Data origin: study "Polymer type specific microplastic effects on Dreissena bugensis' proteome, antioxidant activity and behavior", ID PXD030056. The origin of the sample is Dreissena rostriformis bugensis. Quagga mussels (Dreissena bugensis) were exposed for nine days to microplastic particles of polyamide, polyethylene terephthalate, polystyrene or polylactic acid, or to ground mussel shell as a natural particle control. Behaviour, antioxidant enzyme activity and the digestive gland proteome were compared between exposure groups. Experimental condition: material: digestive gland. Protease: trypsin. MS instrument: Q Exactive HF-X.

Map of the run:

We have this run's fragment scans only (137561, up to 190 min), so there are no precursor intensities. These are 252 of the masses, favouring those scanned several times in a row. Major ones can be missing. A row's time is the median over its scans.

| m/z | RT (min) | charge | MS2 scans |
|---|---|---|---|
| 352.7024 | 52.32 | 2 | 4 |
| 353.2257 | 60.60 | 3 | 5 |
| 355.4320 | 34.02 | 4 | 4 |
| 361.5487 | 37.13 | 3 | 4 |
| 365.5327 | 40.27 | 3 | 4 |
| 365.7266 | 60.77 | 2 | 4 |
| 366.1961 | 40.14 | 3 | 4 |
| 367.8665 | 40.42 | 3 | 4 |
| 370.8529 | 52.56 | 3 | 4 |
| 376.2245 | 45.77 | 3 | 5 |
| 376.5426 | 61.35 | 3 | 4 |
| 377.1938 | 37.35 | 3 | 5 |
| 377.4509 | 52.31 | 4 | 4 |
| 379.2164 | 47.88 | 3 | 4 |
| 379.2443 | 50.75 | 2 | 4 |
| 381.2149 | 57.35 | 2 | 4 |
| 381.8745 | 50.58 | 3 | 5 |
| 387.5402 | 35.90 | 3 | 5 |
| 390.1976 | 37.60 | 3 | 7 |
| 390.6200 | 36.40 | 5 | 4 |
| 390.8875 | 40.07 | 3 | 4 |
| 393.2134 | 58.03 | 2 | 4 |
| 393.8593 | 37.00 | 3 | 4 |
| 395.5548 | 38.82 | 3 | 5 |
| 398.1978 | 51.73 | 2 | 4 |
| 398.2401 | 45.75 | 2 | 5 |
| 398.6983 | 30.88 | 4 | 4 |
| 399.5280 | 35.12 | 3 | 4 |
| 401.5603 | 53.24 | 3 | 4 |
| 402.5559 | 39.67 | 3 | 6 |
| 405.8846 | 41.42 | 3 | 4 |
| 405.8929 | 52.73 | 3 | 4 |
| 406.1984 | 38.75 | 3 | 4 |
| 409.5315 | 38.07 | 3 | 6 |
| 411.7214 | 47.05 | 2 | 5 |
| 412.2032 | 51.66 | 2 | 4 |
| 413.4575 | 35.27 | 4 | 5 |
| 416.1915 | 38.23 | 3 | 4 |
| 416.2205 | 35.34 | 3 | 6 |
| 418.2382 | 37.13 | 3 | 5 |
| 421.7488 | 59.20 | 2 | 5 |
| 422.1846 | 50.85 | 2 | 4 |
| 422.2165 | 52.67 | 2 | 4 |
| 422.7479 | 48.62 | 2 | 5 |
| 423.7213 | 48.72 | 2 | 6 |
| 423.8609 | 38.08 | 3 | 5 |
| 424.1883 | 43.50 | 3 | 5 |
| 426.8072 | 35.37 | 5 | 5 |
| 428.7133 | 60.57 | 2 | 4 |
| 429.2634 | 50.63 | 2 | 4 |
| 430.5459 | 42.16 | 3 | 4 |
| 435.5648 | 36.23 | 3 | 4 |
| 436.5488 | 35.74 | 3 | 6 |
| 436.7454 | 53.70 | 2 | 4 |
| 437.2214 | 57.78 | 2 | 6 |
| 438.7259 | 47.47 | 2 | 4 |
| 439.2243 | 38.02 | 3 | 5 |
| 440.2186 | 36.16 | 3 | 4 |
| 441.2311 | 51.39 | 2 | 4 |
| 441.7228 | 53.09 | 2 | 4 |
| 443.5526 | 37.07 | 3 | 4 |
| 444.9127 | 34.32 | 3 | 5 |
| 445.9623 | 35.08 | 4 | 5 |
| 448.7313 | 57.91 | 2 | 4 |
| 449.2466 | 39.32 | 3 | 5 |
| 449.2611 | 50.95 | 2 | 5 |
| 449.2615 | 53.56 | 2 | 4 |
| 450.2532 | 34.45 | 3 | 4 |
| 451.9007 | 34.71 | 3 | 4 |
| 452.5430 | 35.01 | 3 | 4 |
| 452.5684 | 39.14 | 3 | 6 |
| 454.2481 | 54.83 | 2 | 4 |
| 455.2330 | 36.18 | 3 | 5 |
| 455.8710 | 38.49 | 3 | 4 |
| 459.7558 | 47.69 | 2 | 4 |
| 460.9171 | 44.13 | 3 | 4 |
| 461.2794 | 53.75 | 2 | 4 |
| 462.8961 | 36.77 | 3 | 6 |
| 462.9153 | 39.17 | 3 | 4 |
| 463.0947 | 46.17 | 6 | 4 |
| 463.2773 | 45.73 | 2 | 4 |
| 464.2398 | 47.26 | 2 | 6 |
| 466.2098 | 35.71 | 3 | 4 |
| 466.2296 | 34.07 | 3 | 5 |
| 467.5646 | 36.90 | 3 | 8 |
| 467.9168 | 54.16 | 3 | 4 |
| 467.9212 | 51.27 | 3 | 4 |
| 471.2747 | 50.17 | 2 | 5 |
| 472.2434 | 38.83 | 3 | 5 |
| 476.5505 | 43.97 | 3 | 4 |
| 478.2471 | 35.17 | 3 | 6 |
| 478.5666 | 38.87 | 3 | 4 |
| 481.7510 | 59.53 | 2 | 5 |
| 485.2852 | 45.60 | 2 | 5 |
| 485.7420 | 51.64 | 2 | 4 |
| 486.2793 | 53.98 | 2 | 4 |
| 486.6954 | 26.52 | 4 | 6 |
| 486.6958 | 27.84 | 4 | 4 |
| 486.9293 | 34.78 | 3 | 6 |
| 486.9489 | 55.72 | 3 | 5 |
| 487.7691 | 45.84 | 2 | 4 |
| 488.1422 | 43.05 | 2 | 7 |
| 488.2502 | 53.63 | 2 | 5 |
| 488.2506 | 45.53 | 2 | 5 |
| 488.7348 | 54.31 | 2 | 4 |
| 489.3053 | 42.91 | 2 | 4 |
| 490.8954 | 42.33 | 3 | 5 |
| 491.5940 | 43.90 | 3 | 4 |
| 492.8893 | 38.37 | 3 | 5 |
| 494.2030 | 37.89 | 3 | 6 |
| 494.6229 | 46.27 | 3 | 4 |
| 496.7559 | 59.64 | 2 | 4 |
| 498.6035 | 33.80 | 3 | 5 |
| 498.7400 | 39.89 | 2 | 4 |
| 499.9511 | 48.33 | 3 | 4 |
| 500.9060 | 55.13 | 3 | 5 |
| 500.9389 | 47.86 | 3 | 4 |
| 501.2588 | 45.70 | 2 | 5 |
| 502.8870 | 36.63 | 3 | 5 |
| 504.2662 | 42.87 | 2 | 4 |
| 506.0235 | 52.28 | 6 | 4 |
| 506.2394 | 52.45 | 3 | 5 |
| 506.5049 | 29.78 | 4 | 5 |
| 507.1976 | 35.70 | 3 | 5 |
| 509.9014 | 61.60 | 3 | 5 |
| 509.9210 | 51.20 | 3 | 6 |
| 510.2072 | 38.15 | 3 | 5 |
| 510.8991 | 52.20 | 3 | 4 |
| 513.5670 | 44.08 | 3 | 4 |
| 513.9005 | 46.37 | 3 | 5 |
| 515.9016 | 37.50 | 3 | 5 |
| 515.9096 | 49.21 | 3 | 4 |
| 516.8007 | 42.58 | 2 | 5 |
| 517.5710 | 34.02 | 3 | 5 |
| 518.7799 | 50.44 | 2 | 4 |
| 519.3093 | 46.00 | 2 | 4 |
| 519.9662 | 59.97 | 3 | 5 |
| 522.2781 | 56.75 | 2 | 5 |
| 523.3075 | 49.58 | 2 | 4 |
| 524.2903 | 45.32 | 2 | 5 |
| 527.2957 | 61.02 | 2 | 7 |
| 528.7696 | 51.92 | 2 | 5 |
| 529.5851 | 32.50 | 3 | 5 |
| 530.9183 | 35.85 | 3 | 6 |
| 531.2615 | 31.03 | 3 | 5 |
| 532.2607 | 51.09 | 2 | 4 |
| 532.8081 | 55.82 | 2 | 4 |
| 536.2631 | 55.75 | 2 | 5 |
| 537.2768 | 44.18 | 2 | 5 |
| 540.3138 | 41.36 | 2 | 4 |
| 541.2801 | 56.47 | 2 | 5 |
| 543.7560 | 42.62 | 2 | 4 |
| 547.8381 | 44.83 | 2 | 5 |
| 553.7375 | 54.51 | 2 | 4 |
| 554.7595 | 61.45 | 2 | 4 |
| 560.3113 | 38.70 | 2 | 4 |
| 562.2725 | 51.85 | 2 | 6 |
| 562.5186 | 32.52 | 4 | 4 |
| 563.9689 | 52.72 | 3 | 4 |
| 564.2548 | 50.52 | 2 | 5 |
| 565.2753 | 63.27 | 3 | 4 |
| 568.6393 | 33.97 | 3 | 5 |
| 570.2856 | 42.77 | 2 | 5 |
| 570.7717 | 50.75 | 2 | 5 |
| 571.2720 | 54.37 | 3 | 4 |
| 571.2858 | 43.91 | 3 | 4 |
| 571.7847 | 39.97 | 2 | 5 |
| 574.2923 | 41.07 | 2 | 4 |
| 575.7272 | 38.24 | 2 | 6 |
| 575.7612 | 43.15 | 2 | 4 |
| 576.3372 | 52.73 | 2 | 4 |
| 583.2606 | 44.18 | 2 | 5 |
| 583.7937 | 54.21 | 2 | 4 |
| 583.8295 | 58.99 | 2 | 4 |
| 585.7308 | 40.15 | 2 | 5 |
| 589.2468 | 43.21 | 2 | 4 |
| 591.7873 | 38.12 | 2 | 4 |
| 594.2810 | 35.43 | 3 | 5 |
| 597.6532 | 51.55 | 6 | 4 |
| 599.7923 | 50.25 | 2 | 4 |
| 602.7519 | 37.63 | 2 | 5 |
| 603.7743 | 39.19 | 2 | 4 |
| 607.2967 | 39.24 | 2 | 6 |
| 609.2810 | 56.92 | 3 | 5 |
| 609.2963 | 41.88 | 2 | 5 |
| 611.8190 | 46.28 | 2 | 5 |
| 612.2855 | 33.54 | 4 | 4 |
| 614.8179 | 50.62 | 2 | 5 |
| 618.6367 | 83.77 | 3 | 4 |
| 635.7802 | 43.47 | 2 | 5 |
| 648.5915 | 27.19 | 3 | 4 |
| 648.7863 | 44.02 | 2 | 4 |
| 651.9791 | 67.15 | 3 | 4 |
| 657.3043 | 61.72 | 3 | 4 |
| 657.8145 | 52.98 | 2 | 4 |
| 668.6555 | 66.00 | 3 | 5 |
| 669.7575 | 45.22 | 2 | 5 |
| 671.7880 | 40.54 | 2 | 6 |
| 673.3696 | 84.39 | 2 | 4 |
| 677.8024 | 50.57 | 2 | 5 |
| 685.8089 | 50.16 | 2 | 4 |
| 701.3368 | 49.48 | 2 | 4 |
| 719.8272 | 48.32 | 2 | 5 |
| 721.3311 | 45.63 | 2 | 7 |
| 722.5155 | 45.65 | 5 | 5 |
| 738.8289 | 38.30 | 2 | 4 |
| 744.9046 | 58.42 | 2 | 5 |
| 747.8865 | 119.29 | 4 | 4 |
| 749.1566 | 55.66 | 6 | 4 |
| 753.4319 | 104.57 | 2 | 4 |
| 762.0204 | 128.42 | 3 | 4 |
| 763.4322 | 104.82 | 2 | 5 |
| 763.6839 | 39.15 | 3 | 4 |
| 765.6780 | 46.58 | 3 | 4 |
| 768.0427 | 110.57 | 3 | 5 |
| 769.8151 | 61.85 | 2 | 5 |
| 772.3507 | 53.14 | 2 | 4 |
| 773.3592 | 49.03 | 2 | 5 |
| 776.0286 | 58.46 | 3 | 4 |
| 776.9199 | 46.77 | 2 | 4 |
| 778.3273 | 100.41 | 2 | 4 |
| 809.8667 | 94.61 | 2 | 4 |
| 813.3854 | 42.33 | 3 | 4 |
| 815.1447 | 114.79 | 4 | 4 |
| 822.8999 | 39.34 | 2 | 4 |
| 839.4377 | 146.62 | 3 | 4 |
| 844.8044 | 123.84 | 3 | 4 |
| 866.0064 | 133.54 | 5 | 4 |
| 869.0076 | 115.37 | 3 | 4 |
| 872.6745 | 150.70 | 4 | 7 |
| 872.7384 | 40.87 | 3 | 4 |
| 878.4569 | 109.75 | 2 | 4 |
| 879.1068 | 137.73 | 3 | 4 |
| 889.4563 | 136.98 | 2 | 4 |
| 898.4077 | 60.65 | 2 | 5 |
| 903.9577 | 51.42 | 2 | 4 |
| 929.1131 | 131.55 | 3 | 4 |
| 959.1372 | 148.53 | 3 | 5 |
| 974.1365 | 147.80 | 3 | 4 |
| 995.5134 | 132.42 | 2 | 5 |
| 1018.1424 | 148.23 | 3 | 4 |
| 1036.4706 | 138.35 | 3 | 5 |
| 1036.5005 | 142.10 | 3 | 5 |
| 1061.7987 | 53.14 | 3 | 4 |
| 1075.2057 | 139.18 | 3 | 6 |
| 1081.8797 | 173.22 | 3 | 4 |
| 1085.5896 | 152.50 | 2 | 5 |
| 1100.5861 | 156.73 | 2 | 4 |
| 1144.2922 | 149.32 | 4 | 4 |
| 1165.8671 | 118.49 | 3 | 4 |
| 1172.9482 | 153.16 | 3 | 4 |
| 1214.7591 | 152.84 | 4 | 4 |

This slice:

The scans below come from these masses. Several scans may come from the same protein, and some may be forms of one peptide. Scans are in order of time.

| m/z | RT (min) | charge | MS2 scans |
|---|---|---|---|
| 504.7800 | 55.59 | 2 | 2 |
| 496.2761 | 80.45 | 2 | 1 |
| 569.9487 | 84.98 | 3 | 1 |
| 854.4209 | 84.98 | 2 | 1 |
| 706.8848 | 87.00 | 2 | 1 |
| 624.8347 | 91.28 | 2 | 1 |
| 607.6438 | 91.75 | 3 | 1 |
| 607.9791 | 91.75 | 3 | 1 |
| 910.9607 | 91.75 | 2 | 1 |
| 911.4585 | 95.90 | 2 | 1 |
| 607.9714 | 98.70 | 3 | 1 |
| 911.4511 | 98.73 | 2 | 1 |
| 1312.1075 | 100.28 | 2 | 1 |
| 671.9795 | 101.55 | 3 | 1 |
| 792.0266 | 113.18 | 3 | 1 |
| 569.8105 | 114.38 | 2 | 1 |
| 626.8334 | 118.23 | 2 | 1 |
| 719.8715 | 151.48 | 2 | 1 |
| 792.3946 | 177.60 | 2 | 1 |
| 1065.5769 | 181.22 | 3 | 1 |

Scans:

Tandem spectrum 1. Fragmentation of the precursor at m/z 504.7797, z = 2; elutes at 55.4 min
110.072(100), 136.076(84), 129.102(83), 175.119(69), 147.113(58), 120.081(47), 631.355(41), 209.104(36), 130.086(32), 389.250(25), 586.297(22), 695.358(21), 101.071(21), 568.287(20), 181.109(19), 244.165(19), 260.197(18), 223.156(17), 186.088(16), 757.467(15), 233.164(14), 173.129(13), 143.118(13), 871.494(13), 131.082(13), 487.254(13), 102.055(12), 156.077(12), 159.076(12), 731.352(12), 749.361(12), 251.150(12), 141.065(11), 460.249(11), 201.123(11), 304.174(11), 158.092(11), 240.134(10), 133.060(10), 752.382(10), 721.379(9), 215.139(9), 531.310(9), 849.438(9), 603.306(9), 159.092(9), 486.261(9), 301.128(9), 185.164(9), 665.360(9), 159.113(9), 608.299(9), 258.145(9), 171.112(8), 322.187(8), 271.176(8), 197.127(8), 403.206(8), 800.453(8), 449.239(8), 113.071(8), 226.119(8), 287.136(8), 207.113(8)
Peptide call: HALYTYLK
Estimated confidence: 0.99
From: Glutathione peroxidase (DPMN_032322, A0A9D4RHV2, Dreissena polymorpha)
Assigned peaks:
110.07  immonium H
129.10  y1-H2O
130.09  y1-NH3
136.08  immonium Y
147.11  y1
181.11  a2
209.10  b2
260.20  y2
304.17  b3-H2O
322.19  b3
449.24  int. ALYT
568.29  b5-H2O
586.30  b5
731.35  b6-H2O
749.36  b6
800.45  y6
871.49  y7

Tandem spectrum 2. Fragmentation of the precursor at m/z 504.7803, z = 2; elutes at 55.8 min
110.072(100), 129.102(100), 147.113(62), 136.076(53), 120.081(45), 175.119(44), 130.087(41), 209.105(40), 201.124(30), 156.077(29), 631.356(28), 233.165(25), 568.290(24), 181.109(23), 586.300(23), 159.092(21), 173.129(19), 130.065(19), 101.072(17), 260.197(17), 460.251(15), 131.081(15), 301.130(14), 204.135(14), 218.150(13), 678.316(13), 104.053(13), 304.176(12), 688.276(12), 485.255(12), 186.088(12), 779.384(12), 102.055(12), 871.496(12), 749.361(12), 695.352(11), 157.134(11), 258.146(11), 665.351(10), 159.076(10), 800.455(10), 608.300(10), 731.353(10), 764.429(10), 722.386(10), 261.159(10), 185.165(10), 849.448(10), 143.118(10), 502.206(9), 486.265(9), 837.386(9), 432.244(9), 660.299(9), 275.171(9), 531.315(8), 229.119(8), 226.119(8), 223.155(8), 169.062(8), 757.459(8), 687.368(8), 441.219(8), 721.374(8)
The same precursor as scan 1 and at about the same time. Shared peaks include that scan's b2, b5, b6, y1, y2, y6 and y7.
Peptide call: HALYTYLK
Estimated confidence: 0.99
From: Glutathione peroxidase (DPMN_032322, A0A9D4RHV2, Dreissena polymorpha)
Assigned peaks:
110.07  immonium H
129.10  y1-H2O
130.09  y1-NH3
136.08  immonium Y
147.11  y1
181.11  a2
209.11  b2
260.20  y2
304.18  b3-H2O
485.26  b4
568.29  b5-H2O
586.30  b5
687.37  y5
731.35  b6-H2O
749.36  b6
800.46  y6
871.50  y7

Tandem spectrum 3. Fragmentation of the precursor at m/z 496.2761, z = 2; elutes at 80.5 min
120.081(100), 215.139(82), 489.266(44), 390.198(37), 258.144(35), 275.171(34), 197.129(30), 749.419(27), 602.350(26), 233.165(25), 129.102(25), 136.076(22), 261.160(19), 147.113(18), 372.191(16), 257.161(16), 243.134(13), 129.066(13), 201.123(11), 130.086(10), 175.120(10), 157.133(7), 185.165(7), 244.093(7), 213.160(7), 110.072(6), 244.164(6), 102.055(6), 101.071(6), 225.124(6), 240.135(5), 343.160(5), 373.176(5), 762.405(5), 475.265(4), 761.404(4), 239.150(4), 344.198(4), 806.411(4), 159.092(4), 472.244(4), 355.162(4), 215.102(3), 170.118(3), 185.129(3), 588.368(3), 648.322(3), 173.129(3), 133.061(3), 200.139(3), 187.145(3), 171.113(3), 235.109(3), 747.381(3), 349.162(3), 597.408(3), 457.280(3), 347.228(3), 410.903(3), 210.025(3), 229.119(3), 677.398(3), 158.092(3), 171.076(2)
Peptide call: EIFLVDQK
Estimated confidence: 0.99
From: Glutathione peroxidase (DPMN_032322, A0A9D4RHV2, Dreissena polymorpha)
Assigned peaks:
101.07  immonium Q
102.06  a1
120.08  immonium F
129.10  y1-H2O
130.09  y1-NH3
147.11  y1
185.17  int. LV-CO
213.16  int. LV
215.10  int. VD
215.14  a2
225.12  b2-H2O
233.17  int. IF-CO
243.13  b2
244.09  int. DQ
257.16  y2-H2O
258.14  y2-NH3
261.16  int. IF
275.17  y2
343.16  int. VDQ
372.19  b3-H2O
390.20  b3
472.24  y4-NH3
489.27  y4
602.35  b5
749.42  y6

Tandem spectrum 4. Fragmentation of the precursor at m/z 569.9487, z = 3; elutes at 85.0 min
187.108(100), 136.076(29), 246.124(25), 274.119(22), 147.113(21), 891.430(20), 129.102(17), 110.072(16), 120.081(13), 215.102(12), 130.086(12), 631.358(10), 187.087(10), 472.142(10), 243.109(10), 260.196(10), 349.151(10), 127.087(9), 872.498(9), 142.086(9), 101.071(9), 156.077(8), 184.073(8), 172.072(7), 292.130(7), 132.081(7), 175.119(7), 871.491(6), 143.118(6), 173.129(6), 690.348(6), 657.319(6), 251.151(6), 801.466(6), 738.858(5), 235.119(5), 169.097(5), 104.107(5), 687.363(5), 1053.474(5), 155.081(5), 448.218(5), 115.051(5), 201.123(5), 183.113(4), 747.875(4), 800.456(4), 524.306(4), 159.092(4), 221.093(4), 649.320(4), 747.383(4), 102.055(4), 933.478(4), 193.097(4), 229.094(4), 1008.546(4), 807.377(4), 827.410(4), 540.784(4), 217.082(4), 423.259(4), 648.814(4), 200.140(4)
Against scan 2, the neutral mass is about 699.28 Da heavier. The peaks in common include that scan's y1, y2, y5, y6 and y7.
Peptide call: DVNGANEHALYTYLK
Estimated confidence: 0.99
From: Glutathione peroxidase (DPMN_032322, A0A9D4RHV2, Dreissena polymorpha)
Assigned peaks:
102.06  immonium E
110.07  immonium H
129.10  y1-H2O
130.09  y1-NH3
136.08  immonium Y
147.11  y1
172.07  int. NG
187.11  a2
215.10  b2
243.11  int. NGA
260.20  y2
423.26  y3
524.31  y4
687.36  y5
690.35  y12 2+
738.86  y13-NH3 2+
800.46  y6
871.49  y7
1008.55  y8

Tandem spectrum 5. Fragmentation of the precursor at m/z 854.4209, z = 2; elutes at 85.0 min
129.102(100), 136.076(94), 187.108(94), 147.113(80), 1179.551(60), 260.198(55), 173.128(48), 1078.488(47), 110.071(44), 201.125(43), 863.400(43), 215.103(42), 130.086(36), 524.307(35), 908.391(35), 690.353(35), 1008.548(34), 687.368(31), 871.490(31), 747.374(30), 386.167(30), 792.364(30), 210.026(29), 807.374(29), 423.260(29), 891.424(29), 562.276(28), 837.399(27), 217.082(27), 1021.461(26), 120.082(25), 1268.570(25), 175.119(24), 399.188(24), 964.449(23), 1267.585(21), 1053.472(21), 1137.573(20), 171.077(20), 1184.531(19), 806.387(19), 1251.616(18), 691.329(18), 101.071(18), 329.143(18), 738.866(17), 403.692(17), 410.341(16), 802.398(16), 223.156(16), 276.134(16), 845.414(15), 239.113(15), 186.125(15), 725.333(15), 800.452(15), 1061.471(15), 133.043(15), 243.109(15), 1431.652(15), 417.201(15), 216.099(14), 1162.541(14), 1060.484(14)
Same neutral mass as scan 4, at another charge and at about the same time. Recurring here: scan 4's y2, y3, y4, y5, y6, y7, y8 and y12 2+.
Peptide call: DVNGANEHALYTYLK
Estimated confidence: 0.99
From: Glutathione peroxidase (DPMN_032322, A0A9D4RHV2, Dreissena polymorpha)
Assigned peaks:
110.07  immonium H
129.10  y1-H2O
130.09  y1-NH3
136.08  immonium Y
147.11  y1
187.11  a2
215.10  b2
243.11  int. NGA
260.20  y2
329.14  b3
386.17  b4
423.26  y3
524.31  y4
687.37  y5
690.35  y12 2+
738.87  y13-NH3 2+
747.37  y13 2+
800.45  y6
845.41  parent-H2O 2+
871.49  y7
908.39  b9
1008.55  y8
1021.46  b10
1137.57  y9
1184.53  b11
1251.62  y10
1267.59  b12-H2O
1268.57  b12-NH3

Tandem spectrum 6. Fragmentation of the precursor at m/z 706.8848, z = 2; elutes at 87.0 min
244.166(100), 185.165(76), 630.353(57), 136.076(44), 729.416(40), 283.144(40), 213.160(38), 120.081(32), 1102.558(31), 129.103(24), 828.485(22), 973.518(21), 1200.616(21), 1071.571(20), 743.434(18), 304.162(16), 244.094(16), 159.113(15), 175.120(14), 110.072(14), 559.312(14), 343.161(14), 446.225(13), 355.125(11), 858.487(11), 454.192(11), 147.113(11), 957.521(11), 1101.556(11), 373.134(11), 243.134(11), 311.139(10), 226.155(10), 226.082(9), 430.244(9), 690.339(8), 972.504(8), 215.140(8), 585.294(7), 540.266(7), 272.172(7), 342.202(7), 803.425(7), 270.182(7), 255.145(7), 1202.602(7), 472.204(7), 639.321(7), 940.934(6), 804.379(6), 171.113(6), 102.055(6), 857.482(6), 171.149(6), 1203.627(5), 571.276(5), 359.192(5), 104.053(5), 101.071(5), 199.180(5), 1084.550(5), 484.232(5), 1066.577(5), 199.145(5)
Peptide call: VLENEVVALSDPK
Estimated confidence: 0.99
From: Cytochrome b-c1 complex subunit 6 (DPMN_083151, A0A9D4BJI6, Dreissena polymorpha)
Assigned peaks:
102.06  immonium E
129.10  y1-H2O
147.11  y1
171.11  int. VA
171.15  int. VV-CO
185.17  a2
199.15  int. VV
213.16  b2
215.14  int. LE-CO
226.08  int. EN-H2O
226.16  y2-H2O
243.13  int. LE
244.09  int. EN
244.17  y2
270.18  int. VVA
342.20  b3
343.16  int. NEV
355.13  int. ENE-H2O
359.19  y3
373.13  int. ENE
446.23  y4
472.20  int. ENEV
559.31  y5
585.29  b5
630.35  y6
729.42  y7
828.49  y8
957.52  y9
1071.57  y10
1200.62  y11

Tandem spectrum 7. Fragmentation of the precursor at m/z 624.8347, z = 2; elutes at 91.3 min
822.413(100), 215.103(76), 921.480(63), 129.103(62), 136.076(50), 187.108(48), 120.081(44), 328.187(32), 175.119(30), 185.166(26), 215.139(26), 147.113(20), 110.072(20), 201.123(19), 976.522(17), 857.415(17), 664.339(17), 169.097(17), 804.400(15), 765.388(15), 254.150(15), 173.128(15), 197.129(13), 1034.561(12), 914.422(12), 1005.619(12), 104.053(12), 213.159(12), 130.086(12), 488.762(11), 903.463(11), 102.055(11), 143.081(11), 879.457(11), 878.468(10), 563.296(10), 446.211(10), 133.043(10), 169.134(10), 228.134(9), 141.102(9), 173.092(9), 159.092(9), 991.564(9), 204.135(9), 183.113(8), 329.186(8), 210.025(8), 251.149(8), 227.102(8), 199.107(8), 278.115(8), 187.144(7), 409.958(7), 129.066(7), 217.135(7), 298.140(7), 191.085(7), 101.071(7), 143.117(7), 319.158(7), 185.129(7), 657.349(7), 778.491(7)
Peptide call: DVIVGTTGMLSR
Estimated confidence: 0.99
From: 2-hydroxyacyl-CoA lyase 2 (DPMN_187133, A0A9D4DQY9, Dreissena polymorpha)
Assigned peaks:
104.05  immonium M
175.12  y1
187.11  a2
215.10  b2
328.19  b3
563.30  y5
664.34  y6
765.39  y7
804.40  y8-H2O
822.41  y8
903.46  y9-H2O
921.48  y9
1034.56  y10

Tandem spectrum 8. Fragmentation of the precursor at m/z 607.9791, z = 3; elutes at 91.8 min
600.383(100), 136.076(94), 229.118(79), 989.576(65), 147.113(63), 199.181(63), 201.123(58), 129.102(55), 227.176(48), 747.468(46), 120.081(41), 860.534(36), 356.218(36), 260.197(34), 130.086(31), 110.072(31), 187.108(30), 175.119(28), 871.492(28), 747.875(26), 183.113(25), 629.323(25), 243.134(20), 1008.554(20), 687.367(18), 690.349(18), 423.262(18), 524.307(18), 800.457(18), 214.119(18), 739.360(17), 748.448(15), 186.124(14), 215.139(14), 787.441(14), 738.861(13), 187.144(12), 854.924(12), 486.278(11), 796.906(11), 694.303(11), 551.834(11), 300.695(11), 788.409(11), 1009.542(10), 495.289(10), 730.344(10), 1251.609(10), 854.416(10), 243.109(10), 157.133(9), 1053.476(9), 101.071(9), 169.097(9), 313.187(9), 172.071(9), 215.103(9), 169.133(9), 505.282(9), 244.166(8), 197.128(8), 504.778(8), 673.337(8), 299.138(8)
Peptide call: IDVNGANEHALYTYLK at M+1
Estimated confidence: 0.98
From: Glutathione peroxidase (DPMN_032322, A0A9D4RHV2, Dreissena polymorpha)
Assigned peaks:
110.07  immonium H
129.10  y1-H2O
130.09  y1-NH3
136.08  immonium Y
147.11  y1
201.12  a2
229.12  b2
243.11  int. NGA
260.20  y2
423.26  y3
504.78  y8 2+
505.28  y8 2+ M+1
524.31  y4
687.37  y5
690.35  y12 2+
738.86  y13-NH3 2+
739.36  y13-NH3 2+ M+1
796.91  y14 2+
800.46  y6
854.42  y15 2+
854.92  y15 2+ M+1
871.49  y7
1008.55  y8

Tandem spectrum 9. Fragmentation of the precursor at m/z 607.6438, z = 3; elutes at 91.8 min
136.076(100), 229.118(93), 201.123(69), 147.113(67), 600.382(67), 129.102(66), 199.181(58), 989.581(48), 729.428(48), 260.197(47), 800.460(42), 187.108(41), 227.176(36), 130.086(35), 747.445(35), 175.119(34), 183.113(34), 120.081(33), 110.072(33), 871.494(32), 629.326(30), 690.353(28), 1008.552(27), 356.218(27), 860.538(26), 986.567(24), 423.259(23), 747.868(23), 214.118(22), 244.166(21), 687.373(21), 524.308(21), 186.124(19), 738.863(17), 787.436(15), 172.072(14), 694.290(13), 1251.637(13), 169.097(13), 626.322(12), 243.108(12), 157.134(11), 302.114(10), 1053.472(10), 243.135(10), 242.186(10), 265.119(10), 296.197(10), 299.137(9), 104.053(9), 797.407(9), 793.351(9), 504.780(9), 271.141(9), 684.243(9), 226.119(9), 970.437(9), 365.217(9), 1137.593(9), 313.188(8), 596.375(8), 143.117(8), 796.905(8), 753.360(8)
Relative to scan 5, this peptide measures about 113.08 Da heavier. Recurring here: that scan's y4, y5, y6, y7, y8, y9, y10 and y12 2+.
Peptide call: IDVNGANEHALYTYLK
Estimated confidence: 0.99
From: Glutathione peroxidase (DPMN_032322, A0A9D4RHV2, Dreissena polymorpha)
Assigned peaks:
110.07  immonium H
129.10  y1-H2O
130.09  y1-NH3
136.08  immonium Y
147.11  y1
172.07  int. NG
186.12  int. VN-CO
201.12  a2
214.12  int. VN
229.12  b2
242.19  y2-H2O
243.11  int. NGA
260.20  y2
265.12  int. YT
271.14  int. VNG
423.26  y3
504.78  y8 2+
524.31  y4
626.32  y10 2+
687.37  y5
690.35  y12 2+
738.86  y13-NH3 2+
796.91  y14 2+
797.41  y14 2+ M+1
800.46  y6
871.49  y7
1008.55  y8
1137.59  y9
1251.64  y10

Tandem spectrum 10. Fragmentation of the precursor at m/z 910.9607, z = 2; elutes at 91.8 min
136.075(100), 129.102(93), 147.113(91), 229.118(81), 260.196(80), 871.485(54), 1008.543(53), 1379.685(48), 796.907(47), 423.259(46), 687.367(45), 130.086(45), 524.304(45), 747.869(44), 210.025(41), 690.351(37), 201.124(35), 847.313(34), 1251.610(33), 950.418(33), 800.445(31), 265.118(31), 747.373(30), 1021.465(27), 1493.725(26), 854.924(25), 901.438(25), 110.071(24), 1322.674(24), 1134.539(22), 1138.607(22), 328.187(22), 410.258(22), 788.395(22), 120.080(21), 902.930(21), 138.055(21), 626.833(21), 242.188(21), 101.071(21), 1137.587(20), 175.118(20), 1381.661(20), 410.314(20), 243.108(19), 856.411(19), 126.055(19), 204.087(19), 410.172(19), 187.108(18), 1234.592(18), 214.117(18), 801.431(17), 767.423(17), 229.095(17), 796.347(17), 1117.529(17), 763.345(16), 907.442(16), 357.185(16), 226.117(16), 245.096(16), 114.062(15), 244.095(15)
Same neutral mass as scan 9, at another charge and at about the same time. Recurring here: scan 9's y5, y6, y7, y8, y9, y10, y12 2+ and y14 2+.
Peptide call: IDVNGANEHALYTYLK
Estimated confidence: 0.99
From: Glutathione peroxidase (DPMN_032322, A0A9D4RHV2, Dreissena polymorpha)
Assigned peaks:
110.07  immonium H
129.10  y1-H2O
130.09  y1-NH3
136.08  immonium Y
147.11  y1
201.12  a2
214.12  int. VN
229.12  b2
243.11  int. NGA
260.20  y2
265.12  int. YT
328.19  b3
423.26  y3
524.30  y4
687.37  y5
690.35  y12 2+
747.37  y13 2+
747.87  y13 2+ M+1
788.40  y14-NH3 2+
796.35  b8-NH3
796.91  y14 2+
800.45  y6
871.49  y7
950.42  b9
1008.54  y8
1021.47  b10
1117.53  b11-NH3
1134.54  b11
1137.59  y9
1234.59  y10-NH3
1251.61  y10
1322.67  y11
1379.69  y12
1381.66  b13-NH3
1493.73  y13

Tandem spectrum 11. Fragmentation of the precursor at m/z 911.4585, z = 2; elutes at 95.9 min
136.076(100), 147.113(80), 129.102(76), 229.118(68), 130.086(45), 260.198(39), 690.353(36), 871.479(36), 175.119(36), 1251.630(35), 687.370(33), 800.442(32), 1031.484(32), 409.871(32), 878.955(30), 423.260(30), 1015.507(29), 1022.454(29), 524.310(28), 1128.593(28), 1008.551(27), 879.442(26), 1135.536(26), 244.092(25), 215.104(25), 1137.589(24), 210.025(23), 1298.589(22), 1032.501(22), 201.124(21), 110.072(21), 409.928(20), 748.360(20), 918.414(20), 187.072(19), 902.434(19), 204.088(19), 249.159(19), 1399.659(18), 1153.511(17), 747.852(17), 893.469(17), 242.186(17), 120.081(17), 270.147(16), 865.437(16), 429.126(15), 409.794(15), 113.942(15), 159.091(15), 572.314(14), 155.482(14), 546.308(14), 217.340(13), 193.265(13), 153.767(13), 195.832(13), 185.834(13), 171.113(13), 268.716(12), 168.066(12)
Relative to scan 9, this peptide measures about 0.99 Da heavier. The peaks in common include scan 9's y4, y5, y6, y7, y8, y9, y10 and y12 2+.
Peptide call: IDVN(deam)GANEHALYTYLK
Estimated confidence: 0.98
From: Glutathione peroxidase (DPMN_032322, A0A9D4RHV2, Dreissena polymorpha)
Assigned peaks:
110.07  immonium H
129.10  y1-H2O
130.09  y1-NH3
136.08  immonium Y
147.11  y1
201.12  a2
215.10  int. DV
229.12  b2
242.19  y2-H2O
244.09  int. NE
260.20  y2
423.26  y3
524.31  y4
687.37  y5
690.35  y12 2+
747.85  y13 2+
748.36  y13 2+ M+1
800.44  y6
871.48  y7
902.43  parent-H2O 2+
1008.55  y8
1022.45  b10
1135.54  b11
1137.59  y9
1251.63  y10
1298.59  b12
1399.66  b13

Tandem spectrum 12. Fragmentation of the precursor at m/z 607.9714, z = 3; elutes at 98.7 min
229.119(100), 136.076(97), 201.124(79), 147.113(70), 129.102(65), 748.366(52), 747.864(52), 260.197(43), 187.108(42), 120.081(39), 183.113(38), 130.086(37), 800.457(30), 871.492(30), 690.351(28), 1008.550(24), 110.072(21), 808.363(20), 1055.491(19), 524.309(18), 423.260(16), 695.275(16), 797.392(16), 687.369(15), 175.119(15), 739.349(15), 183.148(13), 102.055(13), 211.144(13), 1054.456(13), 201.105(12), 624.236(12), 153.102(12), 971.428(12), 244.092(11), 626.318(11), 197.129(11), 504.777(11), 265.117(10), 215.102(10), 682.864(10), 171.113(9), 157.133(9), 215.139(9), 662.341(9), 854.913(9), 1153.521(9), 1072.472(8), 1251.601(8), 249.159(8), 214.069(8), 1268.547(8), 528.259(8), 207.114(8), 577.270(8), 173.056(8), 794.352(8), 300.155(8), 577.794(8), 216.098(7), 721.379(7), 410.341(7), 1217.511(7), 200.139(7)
Same neutral mass as scan 11, in a different charge state, but 3 min later. The peaks in common include scan 11's y3, y4, y5, y6, y7, y8, y12 2+ and y13 2+.
Peptide call: IDVN(deam)GANEHALYTYLK
Estimated confidence: 0.99
From: Glutathione peroxidase (DPMN_032322, A0A9D4RHV2, Dreissena polymorpha)
Assigned peaks:
102.06  immonium E
110.07  immonium H
129.10  y1-H2O
130.09  y1-NH3
136.08  immonium Y
147.11  y1
173.06  int. N(deam)G
187.11  int. DV-CO
201.12  a2
215.10  int. DV
216.10  int. NE-CO
229.12  b2
244.09  int. NE
260.20  y2
265.12  int. YT
423.26  y3
504.78  y8 2+
524.31  y4
626.32  y10 2+
687.37  y5
690.35  y12 2+
739.35  y13-NH3 2+
747.86  y13 2+
748.37  y13 2+ M+1
797.39  y14 2+
800.46  y6
854.91  y15 2+
871.49  y7
1008.55  y8

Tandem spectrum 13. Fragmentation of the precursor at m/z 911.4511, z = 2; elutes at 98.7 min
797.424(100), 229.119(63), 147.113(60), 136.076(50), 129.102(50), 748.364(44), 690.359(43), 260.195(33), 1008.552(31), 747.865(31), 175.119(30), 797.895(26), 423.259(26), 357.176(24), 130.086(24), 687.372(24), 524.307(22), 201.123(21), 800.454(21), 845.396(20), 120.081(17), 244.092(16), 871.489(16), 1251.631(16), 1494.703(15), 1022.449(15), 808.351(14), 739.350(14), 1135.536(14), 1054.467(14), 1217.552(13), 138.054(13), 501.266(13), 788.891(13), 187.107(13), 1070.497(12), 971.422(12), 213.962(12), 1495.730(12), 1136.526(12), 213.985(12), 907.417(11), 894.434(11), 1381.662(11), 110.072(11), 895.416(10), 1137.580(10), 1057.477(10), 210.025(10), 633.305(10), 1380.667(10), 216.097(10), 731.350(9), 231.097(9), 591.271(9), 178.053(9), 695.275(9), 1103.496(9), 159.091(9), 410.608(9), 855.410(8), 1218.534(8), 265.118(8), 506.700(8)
Same neutral mass as scan 12, in a different charge state and at about the same time. Recurring here: that scan's y3, y4, y5, y6, y7, y8, y12 2+ and y13 2+.
Peptide call: IDVN(deam)GANEHALYTYLK
Estimated confidence: 0.85
From: Glutathione peroxidase (DPMN_032322, A0A9D4RHV2, Dreissena polymorpha)
Assigned peaks:
110.07  immonium H
129.10  y1-H2O
130.09  y1-NH3
136.08  immonium Y
147.11  y1
201.12  a2
216.10  int. NE-CO
229.12  b2
244.09  int. NE
260.20  y2
265.12  int. YT
423.26  y3
524.31  y4
687.37  y5
690.36  y12 2+
739.35  y13-NH3 2+
747.87  y13 2+
748.36  y13 2+ M+1
788.89  y14-NH3 2+
800.45  y6
871.49  y7
1008.55  y8
1022.45  b10
1135.54  b11
1137.58  y9
1251.63  y10
1494.70  y13

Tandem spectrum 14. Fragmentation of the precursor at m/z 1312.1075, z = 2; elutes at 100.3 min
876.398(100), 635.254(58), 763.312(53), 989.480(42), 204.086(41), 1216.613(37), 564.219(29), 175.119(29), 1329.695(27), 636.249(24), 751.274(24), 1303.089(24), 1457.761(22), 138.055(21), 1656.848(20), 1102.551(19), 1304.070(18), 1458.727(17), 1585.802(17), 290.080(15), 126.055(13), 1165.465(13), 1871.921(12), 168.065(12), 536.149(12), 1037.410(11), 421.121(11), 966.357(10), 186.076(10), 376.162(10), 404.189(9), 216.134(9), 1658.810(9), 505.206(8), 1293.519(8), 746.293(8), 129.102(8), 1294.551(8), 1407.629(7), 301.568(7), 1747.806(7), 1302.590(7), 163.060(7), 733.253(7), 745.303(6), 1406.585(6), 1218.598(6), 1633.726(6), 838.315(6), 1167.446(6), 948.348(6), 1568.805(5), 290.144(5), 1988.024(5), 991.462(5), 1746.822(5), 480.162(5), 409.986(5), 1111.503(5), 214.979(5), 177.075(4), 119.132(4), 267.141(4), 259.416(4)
Peptide call: unknown

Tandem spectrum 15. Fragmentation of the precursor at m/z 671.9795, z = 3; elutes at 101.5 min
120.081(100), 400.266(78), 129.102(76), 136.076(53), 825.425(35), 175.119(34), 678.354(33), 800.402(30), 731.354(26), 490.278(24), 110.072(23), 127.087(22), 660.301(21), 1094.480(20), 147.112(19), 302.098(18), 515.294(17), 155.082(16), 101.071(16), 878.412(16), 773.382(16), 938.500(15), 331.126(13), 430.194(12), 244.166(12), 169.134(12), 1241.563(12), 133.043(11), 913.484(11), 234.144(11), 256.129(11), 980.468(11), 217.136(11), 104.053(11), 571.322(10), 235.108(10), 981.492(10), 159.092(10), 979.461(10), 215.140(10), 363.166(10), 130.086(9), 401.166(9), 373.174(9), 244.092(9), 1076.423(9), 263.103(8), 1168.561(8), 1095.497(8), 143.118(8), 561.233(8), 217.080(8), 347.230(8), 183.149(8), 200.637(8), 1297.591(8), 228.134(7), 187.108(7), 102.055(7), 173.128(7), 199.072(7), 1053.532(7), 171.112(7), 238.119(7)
Peptide call: GPTADQFEDDLFYDPKR
Estimated confidence: 0.99
From: Glutathione peroxidase (DPMN_032322, A0A9D4RHV2, Dreissena polymorpha)
Assigned peaks:
101.07  immonium Q
102.06  immonium E
120.08  immonium F
127.09  a2
136.08  immonium Y
155.08  b2
175.12  y1
200.64  y3 2+
228.13  a3
238.12  b3-H2O
244.09  int. DQ
256.13  b3
400.27  y3
515.29  y4
660.30  int. PTADQF
678.35  y5
825.43  y6
938.50  y7
1053.53  y8
1076.42  b10
1168.56  y9

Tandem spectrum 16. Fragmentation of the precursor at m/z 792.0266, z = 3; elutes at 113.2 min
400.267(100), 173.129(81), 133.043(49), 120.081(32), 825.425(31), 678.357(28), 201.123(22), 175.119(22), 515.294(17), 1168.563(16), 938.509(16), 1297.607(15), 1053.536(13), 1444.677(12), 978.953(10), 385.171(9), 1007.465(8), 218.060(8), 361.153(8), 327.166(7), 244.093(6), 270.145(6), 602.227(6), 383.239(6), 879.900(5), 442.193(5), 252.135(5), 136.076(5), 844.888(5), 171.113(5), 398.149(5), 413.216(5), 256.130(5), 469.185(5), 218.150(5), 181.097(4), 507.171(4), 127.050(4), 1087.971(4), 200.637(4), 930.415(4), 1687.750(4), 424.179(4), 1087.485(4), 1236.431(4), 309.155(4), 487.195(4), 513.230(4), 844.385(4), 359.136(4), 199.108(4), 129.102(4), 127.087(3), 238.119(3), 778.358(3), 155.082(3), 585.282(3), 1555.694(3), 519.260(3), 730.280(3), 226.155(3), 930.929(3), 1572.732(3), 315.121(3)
Relative to scan 15, this peptide measures about 360.14 Da heavier. Recurring here: scan 15's y3, y3 2+, y4, y5, y6, y7, y8 and y9.
Peptide call: SVC(pam)GPTADQFEDDLFYDPKR
Estimated confidence: 0.70
From: Glutathione peroxidase (DPMN_032322, A0A9D4RHV2, Dreissena polymorpha), if the peptide is right
Assigned peaks:
120.08  immonium F
127.09  int. GP-CO
136.08  immonium Y
155.08  int. GP
171.11  int. PT-CO
175.12  y1
181.10  int. PT-H2O
199.11  int. PT
200.64  y3 2+
226.16  int. PK
238.12  int. GPT-H2O
244.09  int. DQ
252.14  int. PTA-H2O
256.13  int. GPT
270.15  int. PTA
327.17  int. GPTA
361.15  b3
383.24  y3-NH3
385.17  int. PTAD
400.27  y3
413.22  y6 2+
507.17  int. FEDD
513.23  int. PTADQ
515.29  y4
678.36  y5
778.36  y12-NH3 2+
825.43  y6
844.39  y13 2+
844.89  y13 2+ M+1
879.90  y14 2+
938.51  y7
978.95  y16 2+
1007.47  y17 2+
1053.54  y8
1168.56  y9
1297.61  y10
1444.68  y11
1555.69  y12-NH3
1572.73  y12
1687.75  y13

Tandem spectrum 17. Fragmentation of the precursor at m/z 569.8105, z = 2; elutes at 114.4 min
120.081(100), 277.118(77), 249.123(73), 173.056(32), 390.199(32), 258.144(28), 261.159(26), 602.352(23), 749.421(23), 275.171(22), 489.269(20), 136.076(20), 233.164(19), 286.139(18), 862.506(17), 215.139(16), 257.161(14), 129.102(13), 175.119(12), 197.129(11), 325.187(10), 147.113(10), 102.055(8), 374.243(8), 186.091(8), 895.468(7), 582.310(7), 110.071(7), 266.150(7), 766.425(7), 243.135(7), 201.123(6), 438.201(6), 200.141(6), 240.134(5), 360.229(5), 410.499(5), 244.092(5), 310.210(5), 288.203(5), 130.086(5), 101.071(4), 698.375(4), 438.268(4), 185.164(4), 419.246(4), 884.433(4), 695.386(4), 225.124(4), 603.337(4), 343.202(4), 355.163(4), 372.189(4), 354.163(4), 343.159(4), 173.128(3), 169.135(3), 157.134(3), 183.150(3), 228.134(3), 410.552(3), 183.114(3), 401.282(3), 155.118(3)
Against scan 3, this peptide measures about 147.07 Da heavier. The peaks in common include that scan's y1, y2 and y4. Moved by the same mass: that scan's b2 to 390.20 (b3 here), b5 to 749.42 (b6 here).
Peptide call: FEIFLVDQK
Estimated confidence: 0.99
From: Glutathione peroxidase (DPMN_032322, A0A9D4RHV2, Dreissena polymorpha)
Assigned peaks:
101.07  immonium Q
102.06  immonium E
120.08  immonium F
129.10  y1-H2O
130.09  y1-NH3
147.11  y1
215.14  int. EI-CO
225.12  int. EI-H2O
233.16  int. IF-CO
243.14  int. EI
244.09  int. DQ
249.12  a2
257.16  y2-H2O
258.14  y2-NH3
261.16  int. IF
275.17  y2
277.12  b2
343.16  int. VDQ
360.23  int. FLV
372.19  b3-H2O
374.24  int. IFL
390.20  b3
489.27  y4
602.35  y5
749.42  b6
862.51  y7

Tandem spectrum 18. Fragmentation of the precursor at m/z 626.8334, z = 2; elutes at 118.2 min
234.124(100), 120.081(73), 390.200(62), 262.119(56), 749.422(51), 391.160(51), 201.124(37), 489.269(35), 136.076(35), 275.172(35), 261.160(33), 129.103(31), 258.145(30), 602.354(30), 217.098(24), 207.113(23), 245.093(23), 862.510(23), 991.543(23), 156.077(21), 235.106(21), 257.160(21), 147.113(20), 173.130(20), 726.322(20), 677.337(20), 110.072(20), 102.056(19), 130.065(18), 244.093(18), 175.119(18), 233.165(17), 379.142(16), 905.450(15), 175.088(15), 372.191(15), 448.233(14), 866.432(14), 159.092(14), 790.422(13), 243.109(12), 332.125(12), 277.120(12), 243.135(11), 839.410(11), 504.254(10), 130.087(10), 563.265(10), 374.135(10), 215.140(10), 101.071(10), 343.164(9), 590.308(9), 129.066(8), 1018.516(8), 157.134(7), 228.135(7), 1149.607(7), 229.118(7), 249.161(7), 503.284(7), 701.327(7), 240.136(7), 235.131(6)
Against scan 17, the neutral mass is about 114.05 Da heavier. Shared peaks include scan 17's y1, y2, y4, y5 and y7. Moved by the same mass: that scan's b2 to 391.16 (b3 here).
Peptide call: NFEIFLVDQK
Estimated confidence: 0.99
From: Glutathione peroxidase (DPMN_032322, A0A9D4RHV2, Dreissena polymorpha)
Assigned peaks:
101.07  immonium Q
102.06  immonium E
120.08  immonium F
129.10  y1-H2O
130.09  y1-NH3
147.11  y1
215.14  int. EI-CO
233.17  int. IF-CO
234.12  a2
243.14  int. EI
244.09  int. DQ
245.09  b2-NH3
257.16  y2-H2O
258.15  y2-NH3
261.16  int. IF
262.12  b2
275.17  y2
277.12  int. FE
343.16  int. VDQ
372.19  y3-H2O
374.14  b3-NH3
390.20  y3
391.16  b3
489.27  y4
602.35  y5
749.42  y6
862.51  y7
991.54  y8

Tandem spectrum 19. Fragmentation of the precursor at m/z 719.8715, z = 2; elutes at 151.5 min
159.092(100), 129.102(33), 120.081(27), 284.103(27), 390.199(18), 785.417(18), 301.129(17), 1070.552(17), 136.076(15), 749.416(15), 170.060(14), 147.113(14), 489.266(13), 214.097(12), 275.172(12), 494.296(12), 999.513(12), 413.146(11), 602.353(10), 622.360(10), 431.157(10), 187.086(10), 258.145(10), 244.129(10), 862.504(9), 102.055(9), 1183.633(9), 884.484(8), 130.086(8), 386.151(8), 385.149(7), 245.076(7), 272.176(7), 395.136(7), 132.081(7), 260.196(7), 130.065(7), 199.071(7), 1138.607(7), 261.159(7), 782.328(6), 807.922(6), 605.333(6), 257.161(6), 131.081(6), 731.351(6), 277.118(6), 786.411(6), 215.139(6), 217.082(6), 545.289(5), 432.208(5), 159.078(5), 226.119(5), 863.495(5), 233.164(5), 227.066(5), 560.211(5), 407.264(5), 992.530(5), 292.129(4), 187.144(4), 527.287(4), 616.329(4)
Against scan 18, the neutral mass is about 186.08 Da heavier. Shared peaks include that scan's y1, y2, y3, y4, y5, y6 and y7.
Peptide call: WNFEIFLVDQK
Estimated confidence: 0.99
From: Glutathione peroxidase (DPMN_032322, A0A9D4RHV2, Dreissena polymorpha)
Assigned peaks:
102.06  immonium E
120.08  immonium F
129.10  y1-H2O
130.09  y1-NH3
147.11  y1
159.09  immonium W
233.16  int. IF-CO
257.16  y2-H2O
258.15  y2-NH3
261.16  int. IF
275.17  y2
277.12  int. FE
284.10  b2-NH3
301.13  b2
390.20  y3
489.27  y4
560.21  b4-NH3
602.35  y5
749.42  y6
862.50  y7
1138.61  y9
Looks chimeric with: EDWLTSDKLADVYQSFIK, 3+, precursor 720.03. Ions: b2 245.08, y2 260.20, y3 407.26, b3 431.16, y4 494.30, y5 622.36, y6 785.42, y7 884.48, y8 999.51, y9 1070.55, y10 1183.63

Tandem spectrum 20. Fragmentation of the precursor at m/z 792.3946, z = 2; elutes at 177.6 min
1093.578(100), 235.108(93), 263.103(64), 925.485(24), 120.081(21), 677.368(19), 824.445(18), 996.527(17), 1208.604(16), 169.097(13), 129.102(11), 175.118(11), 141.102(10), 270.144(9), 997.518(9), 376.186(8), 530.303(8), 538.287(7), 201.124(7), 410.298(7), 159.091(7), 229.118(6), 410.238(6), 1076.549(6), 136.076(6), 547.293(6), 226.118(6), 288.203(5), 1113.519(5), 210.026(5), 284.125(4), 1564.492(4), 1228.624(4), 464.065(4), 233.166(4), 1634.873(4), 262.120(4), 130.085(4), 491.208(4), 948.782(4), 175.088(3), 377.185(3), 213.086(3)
Peptide call: DFLDPATFFNQLR
Estimated confidence: 0.99
From: 2-hydroxyacyl-CoA lyase 2 (DPMN_187133, A0A9D4DQY9, Dreissena polymorpha)
Assigned peaks:
120.08  immonium F
141.10  int. PA-CO
169.10  int. PA
175.12  y1
201.12  int. LD-CO
213.09  int. DP
229.12  int. LD
235.11  a2
262.12  int. FN
263.10  b2
270.14  int. PAT
284.13  int. DPA
288.20  y2
376.19  b3
530.30  y4
538.29  y9-H2O 2+
547.29  y9 2+
677.37  y5
824.45  y6
925.49  y7
996.53  y8
1076.55  y9-NH3
1093.58  y9
1208.60  y10

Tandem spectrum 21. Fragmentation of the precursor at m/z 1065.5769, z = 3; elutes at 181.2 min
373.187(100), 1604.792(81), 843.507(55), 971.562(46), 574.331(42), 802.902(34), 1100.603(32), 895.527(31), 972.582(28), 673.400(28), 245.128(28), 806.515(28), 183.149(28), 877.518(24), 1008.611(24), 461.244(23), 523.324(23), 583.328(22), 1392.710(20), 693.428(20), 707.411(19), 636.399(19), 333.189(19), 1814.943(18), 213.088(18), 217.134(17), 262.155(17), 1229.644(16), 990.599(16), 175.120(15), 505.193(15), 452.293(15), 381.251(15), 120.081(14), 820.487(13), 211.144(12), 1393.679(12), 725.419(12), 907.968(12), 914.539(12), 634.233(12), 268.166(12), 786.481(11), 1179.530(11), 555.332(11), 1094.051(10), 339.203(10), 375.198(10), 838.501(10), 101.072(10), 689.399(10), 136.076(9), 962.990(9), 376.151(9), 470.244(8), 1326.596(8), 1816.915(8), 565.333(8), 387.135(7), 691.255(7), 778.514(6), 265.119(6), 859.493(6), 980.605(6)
Peptide call: TTPGLLAALGIPFQPLPDYEEGAGLVLQSAR
Estimated confidence: 0.99
From: 2-hydroxyacyl-CoA lyase 2 (DPMN_187133, A0A9D4DQY9, Dreissena polymorpha)
Assigned peaks:
101.07  immonium Q
120.08  immonium F
136.08  immonium Y
175.12  y1
183.15  int. IP-CO
211.14  int. IP
213.09  int. PD
217.13  int. PF-CO
245.13  int. PF
268.17  int. PGL
333.19  y3
339.20  int. QPL
373.19  int. PFQ
376.15  int. PDY
381.25  int. PGLL
461.24  y4
505.19  int. PDYE
523.32  int. PGLLAA
565.33  b6-H2O
574.33  y5
583.33  int. PFQPL
634.23  int. PDYEE
673.40  y6
691.26  int. PDYEEG
707.41  b8-H2O
725.42  b8
786.48  y7
802.90  y15 2+
820.49  b9-H2O
838.50  b9
843.51  y8
877.52  b10-H2O
895.53  b10
907.97  y17 2+
914.54  y9
962.99  y18-H2O 2+
971.56  y10
990.60  b11-H2O
1008.61  b11
1094.05  y20 2+
1100.60  y11
1229.64  y12
1392.71  y13
1604.79  y15
1814.94  y17

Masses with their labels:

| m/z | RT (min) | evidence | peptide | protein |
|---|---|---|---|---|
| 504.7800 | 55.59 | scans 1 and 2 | HALYTYLK | Glutathione peroxidase (A0A9D4RHV2) |
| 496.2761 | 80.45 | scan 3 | EIFLVDQK | Glutathione peroxidase (A0A9D4RHV2) |
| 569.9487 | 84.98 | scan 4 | DVNGANEHALYTYLK | Glutathione peroxidase (A0A9D4RHV2) |
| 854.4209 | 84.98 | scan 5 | DVNGANEHALYTYLK | Glutathione peroxidase (A0A9D4RHV2) |
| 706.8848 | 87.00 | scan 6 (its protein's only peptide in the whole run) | VLENEVVALSDPK | Cytochrome b-c1 complex subunit 6 (A0A9D4BJI6) (rests on one peptide) |
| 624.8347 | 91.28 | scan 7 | DVIVGTTGMLSR | 2-hydroxyacyl-CoA lyase 2 (A0A9D4DQY9) |
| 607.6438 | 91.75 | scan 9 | IDVNGANEHALYTYLK | Glutathione peroxidase (A0A9D4RHV2) |
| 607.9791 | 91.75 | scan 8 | IDVNGANEHALYTYLK at M+1 | Glutathione peroxidase (A0A9D4RHV2) |
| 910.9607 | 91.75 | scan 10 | IDVNGANEHALYTYLK | Glutathione peroxidase (A0A9D4RHV2) |
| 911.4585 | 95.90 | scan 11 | IDVN(deam)GANEHALYTYLK | Glutathione peroxidase (A0A9D4RHV2) |
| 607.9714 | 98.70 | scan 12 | IDVN(deam)GANEHALYTYLK | Glutathione peroxidase (A0A9D4RHV2) |
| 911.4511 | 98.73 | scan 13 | IDVN(deam)GANEHALYTYLK | Glutathione peroxidase (A0A9D4RHV2) |
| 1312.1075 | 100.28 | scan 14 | unknown | - |
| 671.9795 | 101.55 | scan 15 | GPTADQFEDDLFYDPKR | Glutathione peroxidase (A0A9D4RHV2) |
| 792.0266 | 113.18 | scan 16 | SVC(pam)GPTADQFEDDLFYDPKR (uncertain) | Glutathione peroxidase (A0A9D4RHV2), if the peptide is right |
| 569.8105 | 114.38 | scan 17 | FEIFLVDQK | Glutathione peroxidase (A0A9D4RHV2) |
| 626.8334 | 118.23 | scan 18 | NFEIFLVDQK | Glutathione peroxidase (A0A9D4RHV2) |
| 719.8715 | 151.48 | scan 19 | WNFEIFLVDQK | Glutathione peroxidase (A0A9D4RHV2) |
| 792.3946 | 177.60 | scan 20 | DFLDPATFFNQLR | 2-hydroxyacyl-CoA lyase 2 (A0A9D4DQY9) |
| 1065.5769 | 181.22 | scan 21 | TTPGLLAALGIPFQPLPDYEEGAGLVLQSAR | 2-hydroxyacyl-CoA lyase 2 (A0A9D4DQY9) |

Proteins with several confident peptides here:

- Scans 1, 2, 3, 4, 5, 8, 9, 10, 11, 12, 13, 15, 17, 18 and 19: 8 peptides of Glutathione peroxidase (DPMN_032322, A0A9D4RHV2, Dreissena polymorpha). These scans cover residues 60-75, 79-95 and 101-111 of its 161 residues. Scan 16 may belong here too.
- Scans 7, 20 and 21: 3 peptides of 2-hydroxyacyl-CoA lyase 2 (DPMN_187133, A0A9D4DQY9, Dreissena polymorpha). These scans cover residues 58-70, 264-294 and 344-355 of its 523 residues.